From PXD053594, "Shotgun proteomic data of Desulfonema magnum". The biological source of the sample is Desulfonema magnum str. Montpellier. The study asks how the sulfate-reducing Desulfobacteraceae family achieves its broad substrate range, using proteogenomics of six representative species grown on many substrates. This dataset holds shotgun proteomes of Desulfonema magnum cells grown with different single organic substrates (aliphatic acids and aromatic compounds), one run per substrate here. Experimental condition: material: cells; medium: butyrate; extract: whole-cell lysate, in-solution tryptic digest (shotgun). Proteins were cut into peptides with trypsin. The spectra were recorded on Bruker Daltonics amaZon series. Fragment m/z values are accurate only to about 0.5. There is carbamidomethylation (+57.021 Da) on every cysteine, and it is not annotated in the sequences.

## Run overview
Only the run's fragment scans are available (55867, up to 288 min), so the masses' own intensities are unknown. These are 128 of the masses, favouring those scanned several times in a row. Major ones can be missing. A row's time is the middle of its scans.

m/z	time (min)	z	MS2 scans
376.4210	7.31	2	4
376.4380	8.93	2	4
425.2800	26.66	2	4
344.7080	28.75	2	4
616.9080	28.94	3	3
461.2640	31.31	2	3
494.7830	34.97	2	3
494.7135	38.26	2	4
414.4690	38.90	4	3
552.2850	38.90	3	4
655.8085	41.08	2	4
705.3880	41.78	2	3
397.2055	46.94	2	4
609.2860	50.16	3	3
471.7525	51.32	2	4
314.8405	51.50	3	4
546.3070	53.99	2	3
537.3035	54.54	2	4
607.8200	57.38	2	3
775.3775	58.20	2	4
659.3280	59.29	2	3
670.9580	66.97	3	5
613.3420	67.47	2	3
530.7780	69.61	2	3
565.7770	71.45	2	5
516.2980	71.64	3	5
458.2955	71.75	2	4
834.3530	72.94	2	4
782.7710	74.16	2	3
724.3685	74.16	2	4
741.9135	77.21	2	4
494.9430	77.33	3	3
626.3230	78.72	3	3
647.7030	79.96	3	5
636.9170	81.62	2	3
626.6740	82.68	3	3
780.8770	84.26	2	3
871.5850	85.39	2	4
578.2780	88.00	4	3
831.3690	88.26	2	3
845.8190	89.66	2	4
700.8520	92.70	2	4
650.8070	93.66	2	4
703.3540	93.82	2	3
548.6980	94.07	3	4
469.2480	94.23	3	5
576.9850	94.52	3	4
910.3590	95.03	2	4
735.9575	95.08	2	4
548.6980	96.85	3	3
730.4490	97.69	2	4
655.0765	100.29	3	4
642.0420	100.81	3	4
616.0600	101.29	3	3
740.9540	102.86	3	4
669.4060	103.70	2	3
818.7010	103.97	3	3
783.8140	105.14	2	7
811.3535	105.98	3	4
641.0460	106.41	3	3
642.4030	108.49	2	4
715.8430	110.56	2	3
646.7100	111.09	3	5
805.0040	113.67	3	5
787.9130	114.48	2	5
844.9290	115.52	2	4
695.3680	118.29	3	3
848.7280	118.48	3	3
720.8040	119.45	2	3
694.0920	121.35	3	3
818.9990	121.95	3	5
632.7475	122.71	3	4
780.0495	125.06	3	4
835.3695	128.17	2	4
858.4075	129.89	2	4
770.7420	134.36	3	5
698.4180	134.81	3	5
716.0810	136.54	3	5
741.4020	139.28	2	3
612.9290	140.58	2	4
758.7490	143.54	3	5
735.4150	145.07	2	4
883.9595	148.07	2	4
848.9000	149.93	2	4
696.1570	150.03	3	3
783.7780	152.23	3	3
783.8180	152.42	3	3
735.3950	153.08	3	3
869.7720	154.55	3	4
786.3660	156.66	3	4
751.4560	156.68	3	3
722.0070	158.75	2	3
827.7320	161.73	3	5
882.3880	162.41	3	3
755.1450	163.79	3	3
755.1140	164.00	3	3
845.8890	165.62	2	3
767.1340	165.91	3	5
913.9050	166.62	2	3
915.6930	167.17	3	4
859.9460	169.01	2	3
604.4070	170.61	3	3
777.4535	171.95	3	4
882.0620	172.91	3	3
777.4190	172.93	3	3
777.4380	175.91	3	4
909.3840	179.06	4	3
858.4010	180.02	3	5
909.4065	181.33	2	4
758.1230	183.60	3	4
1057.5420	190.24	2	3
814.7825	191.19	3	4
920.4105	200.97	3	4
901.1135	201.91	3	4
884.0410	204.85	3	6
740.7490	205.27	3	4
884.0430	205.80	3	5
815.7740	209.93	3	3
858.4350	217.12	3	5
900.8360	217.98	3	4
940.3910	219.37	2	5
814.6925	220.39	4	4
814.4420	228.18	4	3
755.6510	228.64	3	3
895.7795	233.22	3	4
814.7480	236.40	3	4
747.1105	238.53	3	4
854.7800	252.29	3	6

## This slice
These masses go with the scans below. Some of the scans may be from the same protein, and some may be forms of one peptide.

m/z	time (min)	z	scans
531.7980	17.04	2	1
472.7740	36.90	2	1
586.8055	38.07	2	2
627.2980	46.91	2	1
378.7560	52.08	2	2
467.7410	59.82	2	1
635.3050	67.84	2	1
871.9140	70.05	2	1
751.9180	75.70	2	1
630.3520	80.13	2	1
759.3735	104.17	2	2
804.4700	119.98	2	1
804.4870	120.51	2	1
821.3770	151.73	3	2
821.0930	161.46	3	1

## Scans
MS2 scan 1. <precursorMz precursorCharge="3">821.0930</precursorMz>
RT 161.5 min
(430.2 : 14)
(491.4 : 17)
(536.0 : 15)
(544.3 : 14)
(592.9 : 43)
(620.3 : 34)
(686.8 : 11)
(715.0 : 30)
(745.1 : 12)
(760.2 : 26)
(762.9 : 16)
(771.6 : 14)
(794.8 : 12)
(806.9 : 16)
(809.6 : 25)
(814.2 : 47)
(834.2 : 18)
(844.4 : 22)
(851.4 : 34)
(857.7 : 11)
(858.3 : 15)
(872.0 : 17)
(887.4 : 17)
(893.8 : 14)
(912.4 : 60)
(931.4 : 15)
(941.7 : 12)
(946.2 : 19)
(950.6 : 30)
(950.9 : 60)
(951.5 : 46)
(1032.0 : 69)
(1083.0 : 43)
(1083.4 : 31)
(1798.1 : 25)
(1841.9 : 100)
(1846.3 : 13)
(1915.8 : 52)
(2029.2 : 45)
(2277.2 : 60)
Interpreted peaks:
- 491.4: y4
- 620.3: y5 +E
- 592.9: y10²⁺
- 715.0: y12²⁺ +ML
- 771.6: y13²⁺ +N
- 950.9: y16²⁺ +EDL
- 1032.0: y17²⁺ +Y
- 1083.0: y18²⁺ +T
- 2277.2: y19 +I
- 760.2: y19³⁺
- 872.0: b15²⁺
- 1841.9: b16 +V
- 762.9: y13-H2O²⁺
- 941.7: y16-H2O²⁺
- 544.3: b5-H2O
- 686.8: b12-H2O²⁺
- 912.4: b16-H2O²⁺
Matches:
1) AIITYEDLNMLLNHTVEGVCR [very strong, 99%]

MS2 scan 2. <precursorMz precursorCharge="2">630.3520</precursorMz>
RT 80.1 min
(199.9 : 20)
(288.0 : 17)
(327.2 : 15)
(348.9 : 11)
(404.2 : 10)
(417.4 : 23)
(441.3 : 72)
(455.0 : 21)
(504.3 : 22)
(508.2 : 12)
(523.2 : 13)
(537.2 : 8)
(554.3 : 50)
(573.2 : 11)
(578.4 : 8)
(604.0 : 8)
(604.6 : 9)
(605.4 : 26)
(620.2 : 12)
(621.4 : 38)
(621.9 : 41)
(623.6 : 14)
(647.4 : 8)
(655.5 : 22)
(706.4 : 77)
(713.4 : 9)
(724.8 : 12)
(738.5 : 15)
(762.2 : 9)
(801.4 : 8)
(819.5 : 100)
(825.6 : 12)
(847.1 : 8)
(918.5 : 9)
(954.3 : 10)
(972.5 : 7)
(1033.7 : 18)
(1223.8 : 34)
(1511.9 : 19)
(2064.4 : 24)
Interpreted peaks:
- 288.0: y2 +IR
- 417.4: y3 +E
- 504.3: y4 +S
- 605.4: y5 +T
- 706.4: y6 +T
- 819.5: y7 +I
- 918.5: y8 +V
- 573.2: y10²⁺ +IN
- 441.3: b4
- 554.3: b5 +I
- 655.5: b6 +T
- 972.5: b9 +TSE
- 801.4: y7-H2O
- 537.2: b5-NH3
- 738.5: b7-H2O
- 825.6: b8-H2O
- 621.4: precursor-H2O²⁺
Matches:
1) NINVITTSEIR [very strong, 99%]

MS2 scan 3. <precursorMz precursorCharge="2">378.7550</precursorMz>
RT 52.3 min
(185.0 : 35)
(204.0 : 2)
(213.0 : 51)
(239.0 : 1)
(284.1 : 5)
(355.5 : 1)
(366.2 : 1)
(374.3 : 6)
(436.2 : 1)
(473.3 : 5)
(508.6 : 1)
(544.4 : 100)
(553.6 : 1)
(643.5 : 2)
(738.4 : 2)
Interpreted peaks:
- 374.3: y4
- 473.3: y5 +V
- 544.4: y6 +A
- 213.0: b2 +IV
- 284.1: b3 +A
- 185.0: a2
Matches:
1) IVAVGIGK [very strong, 99%]

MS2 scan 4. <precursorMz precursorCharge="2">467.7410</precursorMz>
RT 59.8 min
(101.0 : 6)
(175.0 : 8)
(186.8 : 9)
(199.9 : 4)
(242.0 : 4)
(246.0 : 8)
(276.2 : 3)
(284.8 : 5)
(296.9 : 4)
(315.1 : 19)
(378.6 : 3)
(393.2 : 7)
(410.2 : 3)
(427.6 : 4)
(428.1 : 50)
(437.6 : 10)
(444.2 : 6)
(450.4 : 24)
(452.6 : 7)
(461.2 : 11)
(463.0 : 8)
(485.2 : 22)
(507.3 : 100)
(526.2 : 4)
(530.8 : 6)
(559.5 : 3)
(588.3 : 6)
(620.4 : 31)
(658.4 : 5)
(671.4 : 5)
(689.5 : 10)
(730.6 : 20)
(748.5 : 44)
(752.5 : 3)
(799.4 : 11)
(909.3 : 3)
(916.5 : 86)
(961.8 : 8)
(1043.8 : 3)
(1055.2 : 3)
Interpreted peaks:
- 175.0: y1 +R
- 246.0: y2 +A
- 393.2: y3 +F
- 450.4: y4 +G
- 507.3: y5 +G
- 620.4: y6 +L
- 748.5: y7 +Q
- 315.1: b3 +DAQ
- 428.1: b4 +L
- 485.2: b5 +G
- 689.5: b7 +GF
- 671.4: b7-H2O
Matches:
1) DAQLGGFAR [very strong, 99%]

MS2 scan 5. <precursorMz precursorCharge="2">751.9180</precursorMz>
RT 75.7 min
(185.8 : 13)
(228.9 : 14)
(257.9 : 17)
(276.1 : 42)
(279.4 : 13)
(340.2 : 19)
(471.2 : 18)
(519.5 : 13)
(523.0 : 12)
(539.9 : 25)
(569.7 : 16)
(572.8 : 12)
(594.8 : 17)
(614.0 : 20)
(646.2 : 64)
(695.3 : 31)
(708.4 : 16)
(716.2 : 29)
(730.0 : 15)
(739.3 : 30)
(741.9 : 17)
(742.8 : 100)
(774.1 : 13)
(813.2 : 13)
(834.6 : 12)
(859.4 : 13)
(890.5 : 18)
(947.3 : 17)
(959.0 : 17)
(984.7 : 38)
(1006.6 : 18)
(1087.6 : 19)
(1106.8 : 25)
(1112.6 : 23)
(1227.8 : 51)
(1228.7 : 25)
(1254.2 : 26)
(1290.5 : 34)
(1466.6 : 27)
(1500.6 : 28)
Interpreted peaks:
- 276.1: y2 +EK
- 519.5: y4 +KD
- 890.5: y7 +EIE
- 1106.8: y9 +TD
- 1290.5: y11 +AL
- 646.2: y11²⁺
- 695.3: y12²⁺ +V
- 984.7: b9
- 1112.6: b10 +K
- 1227.8: b11 +D
- 742.8: precursor-H2O²⁺
- 1228.7: b11 M+1
Matches:
1) LVALTDEIEKDEK [very strong, 98%]

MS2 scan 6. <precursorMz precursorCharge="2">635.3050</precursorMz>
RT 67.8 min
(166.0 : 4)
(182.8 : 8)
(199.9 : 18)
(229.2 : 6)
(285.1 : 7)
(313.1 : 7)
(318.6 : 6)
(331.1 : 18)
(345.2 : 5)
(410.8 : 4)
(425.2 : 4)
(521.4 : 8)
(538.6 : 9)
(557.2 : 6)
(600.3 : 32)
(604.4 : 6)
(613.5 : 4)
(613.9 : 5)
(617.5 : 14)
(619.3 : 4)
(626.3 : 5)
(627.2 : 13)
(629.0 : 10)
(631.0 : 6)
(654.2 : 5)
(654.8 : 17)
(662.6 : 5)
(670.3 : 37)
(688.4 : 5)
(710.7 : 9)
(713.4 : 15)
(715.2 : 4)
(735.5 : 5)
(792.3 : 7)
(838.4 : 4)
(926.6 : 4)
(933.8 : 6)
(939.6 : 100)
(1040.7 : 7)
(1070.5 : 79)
Interpreted peaks:
- 600.3: y5
- 713.4: y6 +L
- 939.6: y8 +PE
- 1070.5: y9 +M
- 331.1: b3 +AQM
- 557.2: b5 +PE
- 670.3: b6 +L
- 838.4: b8 +PA
- 285.1: y2-H2O
- 313.1: b3-H2O
- 626.3: precursor-H2O²⁺
- 627.2: precursor-NH3²⁺
Matches:
1) AQMPELPAEQR [very strong, 99%]

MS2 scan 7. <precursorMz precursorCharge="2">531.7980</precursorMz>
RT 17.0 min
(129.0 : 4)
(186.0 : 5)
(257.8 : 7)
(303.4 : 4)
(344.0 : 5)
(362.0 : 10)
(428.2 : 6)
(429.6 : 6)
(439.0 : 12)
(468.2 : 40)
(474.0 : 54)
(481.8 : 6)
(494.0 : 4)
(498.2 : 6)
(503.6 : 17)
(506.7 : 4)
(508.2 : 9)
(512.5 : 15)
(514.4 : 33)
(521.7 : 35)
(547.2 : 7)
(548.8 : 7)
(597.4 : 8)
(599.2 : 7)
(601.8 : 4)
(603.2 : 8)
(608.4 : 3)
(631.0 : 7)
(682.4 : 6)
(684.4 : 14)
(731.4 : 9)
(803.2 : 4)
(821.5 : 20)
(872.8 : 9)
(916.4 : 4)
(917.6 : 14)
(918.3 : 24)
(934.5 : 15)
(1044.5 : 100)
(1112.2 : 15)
Interpreted peaks:
- 547.2: y5
- 684.4: y6 +H
- 821.5: y7 +H
- 934.5: y8 +L
- 468.2: y8²⁺
- 129.0: y1-H2O
- 186.0: y2-H2O
- 428.2: y4-H2O
- 917.6: y8-NH3
- 362.0: b3-NH3
- 498.2: b4-H2O
- 599.2: b5-H2O
Matches:
1) KLHHTIEGK [very strong, 99%]

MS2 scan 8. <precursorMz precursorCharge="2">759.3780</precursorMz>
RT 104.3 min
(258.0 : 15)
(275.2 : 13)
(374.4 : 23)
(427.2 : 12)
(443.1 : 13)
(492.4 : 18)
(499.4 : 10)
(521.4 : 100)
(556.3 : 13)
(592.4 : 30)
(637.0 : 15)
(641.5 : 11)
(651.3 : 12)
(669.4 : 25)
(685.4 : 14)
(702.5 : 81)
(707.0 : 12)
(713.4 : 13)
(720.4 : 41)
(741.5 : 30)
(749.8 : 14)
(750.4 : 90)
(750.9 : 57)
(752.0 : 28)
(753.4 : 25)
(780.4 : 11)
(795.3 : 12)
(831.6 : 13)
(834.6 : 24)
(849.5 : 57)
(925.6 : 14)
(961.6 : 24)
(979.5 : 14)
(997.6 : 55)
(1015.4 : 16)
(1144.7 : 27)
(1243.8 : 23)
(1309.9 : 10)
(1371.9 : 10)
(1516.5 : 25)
Interpreted peaks:
- 275.2: y2 +QK
- 374.4: y3 +V
- 521.4: y4 +F
- 592.4: y5 +A
- 720.4: y6 +Q
- 849.5: y7 +E
- 427.2: b4
- 556.3: b5 +E
- 669.4: b6 +L
- 997.6: b9 +EQA
- 1144.7: b10 +F
- 1243.8: b11 +V
- 1371.9: b12 +Q
- 831.6: y7-H2O
- 651.3: b6-H2O
- 780.4: b7-H2O
- 979.5: b9-H2O
- 641.5: a6
- 750.4: precursor-H2O²⁺
Matches:
1) LPSEELEQAFVQK [very strong, 99%]

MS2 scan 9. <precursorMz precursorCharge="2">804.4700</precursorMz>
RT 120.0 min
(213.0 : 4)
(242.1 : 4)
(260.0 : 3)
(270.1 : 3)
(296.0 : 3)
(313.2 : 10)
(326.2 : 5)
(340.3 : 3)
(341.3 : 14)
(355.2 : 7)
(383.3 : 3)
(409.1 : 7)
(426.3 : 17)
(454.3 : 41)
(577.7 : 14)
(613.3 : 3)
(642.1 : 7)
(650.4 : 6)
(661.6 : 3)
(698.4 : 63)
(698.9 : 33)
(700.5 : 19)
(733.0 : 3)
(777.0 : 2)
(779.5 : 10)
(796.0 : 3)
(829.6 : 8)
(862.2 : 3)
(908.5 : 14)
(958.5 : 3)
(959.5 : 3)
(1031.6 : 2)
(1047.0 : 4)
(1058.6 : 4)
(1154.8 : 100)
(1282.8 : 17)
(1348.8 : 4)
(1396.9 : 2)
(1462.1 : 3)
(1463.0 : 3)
Interpreted peaks:
- 260.0: y2 +IK
- 700.5: y6
- 829.6: y7 +E
- 958.5: y8 +E
- 1154.8: y10 +PV
- 577.7: y10²⁺
- 613.3: y11²⁺ +A
- 1282.8: y12 +G
- 642.1: y12²⁺
- 698.4: y13²⁺ +I
- 213.0: b2 +VI
- 326.2: b3 +I
- 383.3: b4 +G
- 454.3: b5 +A
- 650.4: b7 +PV
- 779.5: b8 +E
- 908.5: b9 +E
- 1348.8: b13
- 242.1: y2-H2O
- 426.3: a5
Matches:
1) VIIGAPVEEPETLIK [very strong, 99%]

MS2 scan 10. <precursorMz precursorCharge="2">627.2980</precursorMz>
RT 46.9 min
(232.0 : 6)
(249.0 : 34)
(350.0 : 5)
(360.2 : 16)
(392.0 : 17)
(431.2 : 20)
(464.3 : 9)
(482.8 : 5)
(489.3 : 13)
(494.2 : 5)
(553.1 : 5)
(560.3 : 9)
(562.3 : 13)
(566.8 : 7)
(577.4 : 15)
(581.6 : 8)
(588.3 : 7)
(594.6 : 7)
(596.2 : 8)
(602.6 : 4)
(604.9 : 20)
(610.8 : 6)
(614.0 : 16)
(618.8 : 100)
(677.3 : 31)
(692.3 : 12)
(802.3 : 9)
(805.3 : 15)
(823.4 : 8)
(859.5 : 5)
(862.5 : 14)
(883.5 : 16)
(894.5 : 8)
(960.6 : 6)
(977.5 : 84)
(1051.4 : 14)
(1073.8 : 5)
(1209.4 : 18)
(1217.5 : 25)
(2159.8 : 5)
Interpreted peaks:
- 360.2: y3 +QGR
- 562.3: y5 +MA
- 677.3: y6 +D
- 862.5: y8 +GQ
- 977.5: y9 +D
- 489.3: y9²⁺
- 392.0: b3 +YID
- 577.4: b5 +GQ
- 692.3: b6 +D
- 823.4: b7 +M
- 894.5: b8 +A
- 960.6: y9-NH3
- 560.3: b5-NH3
- 249.0: a2
- 1051.4: a10
- 431.2: y4 or b4-H2O
- 805.3: y7 or b7-H2O
- 618.8: precursor-H2O²⁺
Matches:
1) YIDGQDMAQGR [very strong, 99%]

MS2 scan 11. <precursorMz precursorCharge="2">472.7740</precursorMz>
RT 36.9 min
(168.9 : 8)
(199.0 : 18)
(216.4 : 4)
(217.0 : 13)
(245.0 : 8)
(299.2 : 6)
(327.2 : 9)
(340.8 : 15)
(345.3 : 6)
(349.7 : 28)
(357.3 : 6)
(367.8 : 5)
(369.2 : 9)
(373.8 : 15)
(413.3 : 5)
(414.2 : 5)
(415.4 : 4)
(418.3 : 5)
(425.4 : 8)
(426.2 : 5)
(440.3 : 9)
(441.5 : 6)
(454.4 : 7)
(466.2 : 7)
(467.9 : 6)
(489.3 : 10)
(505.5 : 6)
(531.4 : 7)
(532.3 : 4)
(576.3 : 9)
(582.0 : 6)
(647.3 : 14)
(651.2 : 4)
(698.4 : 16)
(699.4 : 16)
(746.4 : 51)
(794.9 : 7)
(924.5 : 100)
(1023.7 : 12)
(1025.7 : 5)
Interpreted peaks:
- 345.3: y3 +TPK
- 576.3: y5 +AC
- 647.3: y6 +A
- 746.4: y7 +V
- 373.8: y7²⁺
- 199.0: b2 +VV
- 369.2: b4 +VA
- 440.3: b5 +A
- 327.2: y3-H2O
- 414.2: y8-H2O²⁺
Matches:
1) VVVAACTPK [strong, 95%]

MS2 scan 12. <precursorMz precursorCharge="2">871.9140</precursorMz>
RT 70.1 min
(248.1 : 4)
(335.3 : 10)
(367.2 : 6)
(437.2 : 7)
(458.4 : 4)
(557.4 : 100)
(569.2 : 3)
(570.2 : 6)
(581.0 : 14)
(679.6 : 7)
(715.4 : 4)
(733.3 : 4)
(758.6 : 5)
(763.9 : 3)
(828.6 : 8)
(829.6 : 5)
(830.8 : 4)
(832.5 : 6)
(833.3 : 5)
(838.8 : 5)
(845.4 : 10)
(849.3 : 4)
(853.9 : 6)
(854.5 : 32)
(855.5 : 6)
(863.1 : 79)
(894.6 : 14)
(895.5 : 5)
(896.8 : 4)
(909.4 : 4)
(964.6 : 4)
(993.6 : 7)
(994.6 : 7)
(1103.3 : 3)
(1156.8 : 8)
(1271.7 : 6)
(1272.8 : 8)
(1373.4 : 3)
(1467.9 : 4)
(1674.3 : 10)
Interpreted peaks:
- 335.3: y3 +STK
- 679.6: y6 +GTW
- 894.6: y8 +NT
- 993.6: y9 +V
- 1156.8: y10 +Y
- 1271.7: y11 +D
- 715.4: y13²⁺ +SA
- 569.2: b6-H2O
- 733.3: b7-NH3
- 832.5: b8-NH3
- 863.1: precursor-H2O²⁺
- 895.5: y8 M+1
Matches:
1) QGQSADYVNTGTWSTK [very strong, 99%]

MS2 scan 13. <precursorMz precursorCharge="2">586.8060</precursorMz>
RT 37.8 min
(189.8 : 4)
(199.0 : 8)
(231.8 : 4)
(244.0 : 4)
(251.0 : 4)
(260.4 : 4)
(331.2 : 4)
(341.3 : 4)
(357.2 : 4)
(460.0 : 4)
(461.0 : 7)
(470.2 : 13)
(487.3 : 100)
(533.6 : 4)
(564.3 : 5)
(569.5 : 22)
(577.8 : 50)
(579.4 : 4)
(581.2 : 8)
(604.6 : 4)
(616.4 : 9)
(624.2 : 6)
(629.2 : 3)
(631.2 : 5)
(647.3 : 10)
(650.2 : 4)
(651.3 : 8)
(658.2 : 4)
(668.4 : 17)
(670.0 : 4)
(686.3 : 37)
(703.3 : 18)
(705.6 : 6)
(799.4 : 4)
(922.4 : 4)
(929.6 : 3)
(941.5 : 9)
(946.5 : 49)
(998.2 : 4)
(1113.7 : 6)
Interpreted peaks:
- 487.3: y5
- 616.4: y6 +E
- 703.3: y7 +S
- 946.5: y9 +NE
- 341.3: b3 +LIN
- 470.2: b4 +E
- 686.3: b6 +SE
- 941.5: b9 +PGT
- 668.4: b6-H2O
- 577.8: precursor-H2O²⁺
Matches:
1) LINESEPGTGR [very strong, 99%]

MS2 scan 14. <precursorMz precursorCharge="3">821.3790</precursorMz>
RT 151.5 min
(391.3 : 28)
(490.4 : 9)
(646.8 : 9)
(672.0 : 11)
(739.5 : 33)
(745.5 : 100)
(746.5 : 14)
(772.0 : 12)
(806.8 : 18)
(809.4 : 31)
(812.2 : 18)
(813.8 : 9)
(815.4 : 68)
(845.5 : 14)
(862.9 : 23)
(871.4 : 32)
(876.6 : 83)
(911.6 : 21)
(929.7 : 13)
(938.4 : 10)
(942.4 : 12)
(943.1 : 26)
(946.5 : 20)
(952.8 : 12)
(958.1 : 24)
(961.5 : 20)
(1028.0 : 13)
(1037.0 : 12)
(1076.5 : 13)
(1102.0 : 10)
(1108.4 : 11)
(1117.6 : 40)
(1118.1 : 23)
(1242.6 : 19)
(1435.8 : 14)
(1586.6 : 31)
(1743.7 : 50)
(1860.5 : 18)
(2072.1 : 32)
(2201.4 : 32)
Interpreted peaks:
- 391.3: y3 +ESR
- 490.4: y4 +V
- 876.6: y8
- 646.8: y12²⁺
- 911.6: y18²⁺
- 1117.6: y22²⁺
- 871.4: b8
- 942.4: b9 +A
- 1242.6: b13
- 1586.6: b16 +CLA
- 2072.1: b21
- 929.7: y9-H2O
- 815.4: precursor-H2O³⁺
Matches:
1) DIPESVTEASAAACLAGTDIVESR [strong, 90%]

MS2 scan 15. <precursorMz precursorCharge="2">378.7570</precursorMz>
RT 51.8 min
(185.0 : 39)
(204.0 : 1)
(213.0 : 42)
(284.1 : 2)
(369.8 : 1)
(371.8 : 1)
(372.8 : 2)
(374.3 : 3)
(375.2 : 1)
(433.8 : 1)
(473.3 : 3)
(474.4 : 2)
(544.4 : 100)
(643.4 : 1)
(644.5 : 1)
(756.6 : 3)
Same precursor as scan 3. Shared peaks include that scan's b2, b3, y4, y5 and y6.
Interpreted peaks:
- 374.3: y4
- 473.3: y5 +V
- 544.4: y6 +A
- 213.0: b2 +IV
- 284.1: b3 +A
- 185.0: a2
Matches:
1) IVAVGIGK [very strong, 99%]

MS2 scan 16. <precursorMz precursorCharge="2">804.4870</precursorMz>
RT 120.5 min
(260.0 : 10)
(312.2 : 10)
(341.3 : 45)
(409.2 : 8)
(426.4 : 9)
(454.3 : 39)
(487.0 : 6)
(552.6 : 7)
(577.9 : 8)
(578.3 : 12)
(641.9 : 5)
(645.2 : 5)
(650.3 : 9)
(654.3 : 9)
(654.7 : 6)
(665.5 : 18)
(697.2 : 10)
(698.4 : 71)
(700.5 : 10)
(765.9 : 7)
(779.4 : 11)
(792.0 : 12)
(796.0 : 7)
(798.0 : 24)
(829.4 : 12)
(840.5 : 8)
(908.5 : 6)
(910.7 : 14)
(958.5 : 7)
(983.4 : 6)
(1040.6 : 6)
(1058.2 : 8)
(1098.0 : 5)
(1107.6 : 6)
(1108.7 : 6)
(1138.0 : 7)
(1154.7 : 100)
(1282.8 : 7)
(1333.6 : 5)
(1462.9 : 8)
Same precursor as scan 9. Recurring here: scan 9's y2, y6, y7, y8, y10, y12, y12²⁺ and y13²⁺.
Interpreted peaks:
- 260.0: y2 +IK
- 700.5: y6
- 829.4: y7 +E
- 958.5: y8 +E
- 1154.7: y10 +PV
- 578.3: y10²⁺
- 1282.8: y12 +GA
- 641.9: y12²⁺
- 698.4: y13²⁺ +I
- 454.3: b5
- 650.3: b7 +PV
- 779.4: b8 +E
- 908.5: b9 +E
- 1040.6: y9-NH3
- 426.4: a5
Matches:
1) VIIGAPVEEPETLIK [very strong, 99%]

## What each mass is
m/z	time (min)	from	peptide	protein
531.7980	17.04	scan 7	KLHHTIEGK	4Fe-4S dicluster domain-containing protein (A0A975GP77)
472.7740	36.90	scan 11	VVVAACTPK	4Fe-4S dicluster domain-containing protein (A0A975BWC6)
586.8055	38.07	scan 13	LINESEPGTGR	4Fe-4S dicluster domain-containing protein (A0A975GP77)
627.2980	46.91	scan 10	YIDGQDMAQGR	4Fe-4S dicluster domain-containing protein (A0A975BWC6)
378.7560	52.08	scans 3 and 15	IVAVGIGK	groS
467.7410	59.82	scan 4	DAQLGGFAR	4Fe-4S dicluster domain-containing protein (A0A975GP77)
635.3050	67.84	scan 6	AQMPELPAEQR	4Fe-4S dicluster domain-containing protein (A0A975BWC6)
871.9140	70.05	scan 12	QGQSADYVNTGTWSTK	serC
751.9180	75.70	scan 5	LVALTDEIEKDEK	4Fe-4S dicluster domain-containing protein (A0A975BWC6)
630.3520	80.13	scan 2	NINVITTSEIR	4Fe-4S dicluster domain-containing protein (A0A975GP77)
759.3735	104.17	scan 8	LPSEELEQAFVQK	serC
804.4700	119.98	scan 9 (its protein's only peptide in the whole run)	VIIGAPVEEPETLIK	Dinitrogenase iron-molybdenum cofactor domain-containing protein (A0A975BXI4) (rests on one peptide)
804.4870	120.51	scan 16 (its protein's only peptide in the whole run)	VIIGAPVEEPETLIK	Dinitrogenase iron-molybdenum cofactor domain-containing protein (A0A975BXI4) (rests on one peptide)
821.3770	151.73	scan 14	DIPESVTEASAAACLAGTDIVESR	4Fe-4S dicluster domain-containing protein (A0A975GP77)
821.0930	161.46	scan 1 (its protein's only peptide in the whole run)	AIITYEDLNMLLNHTVEGVCR	GAF domain-containing protein (A0A975GQR6) (rests on one peptide)

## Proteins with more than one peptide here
- Scans 2, 4, 7, 13 and 14: 5 peptides of 4Fe-4S dicluster domain-containing protein (dnm_036620, A0A975GP77). These scans cover residues 97-107, 170-180, 357-380 and 571-588 of its 953 residues.
- Scans 5, 6, 10 and 11: 4 peptides of 4Fe-4S dicluster domain-containing protein (dnm_090980, A0A975BWC6). These scans cover residues 483-493, 516-526, 915-923 and 1047-1059 of its 1413 residues.
- Scans 8 and 12: 2 peptides of Phosphoserine aminotransferase (serC, A0A975BW58). These scans cover residues 92-107 and 304-316 of its 362 residues.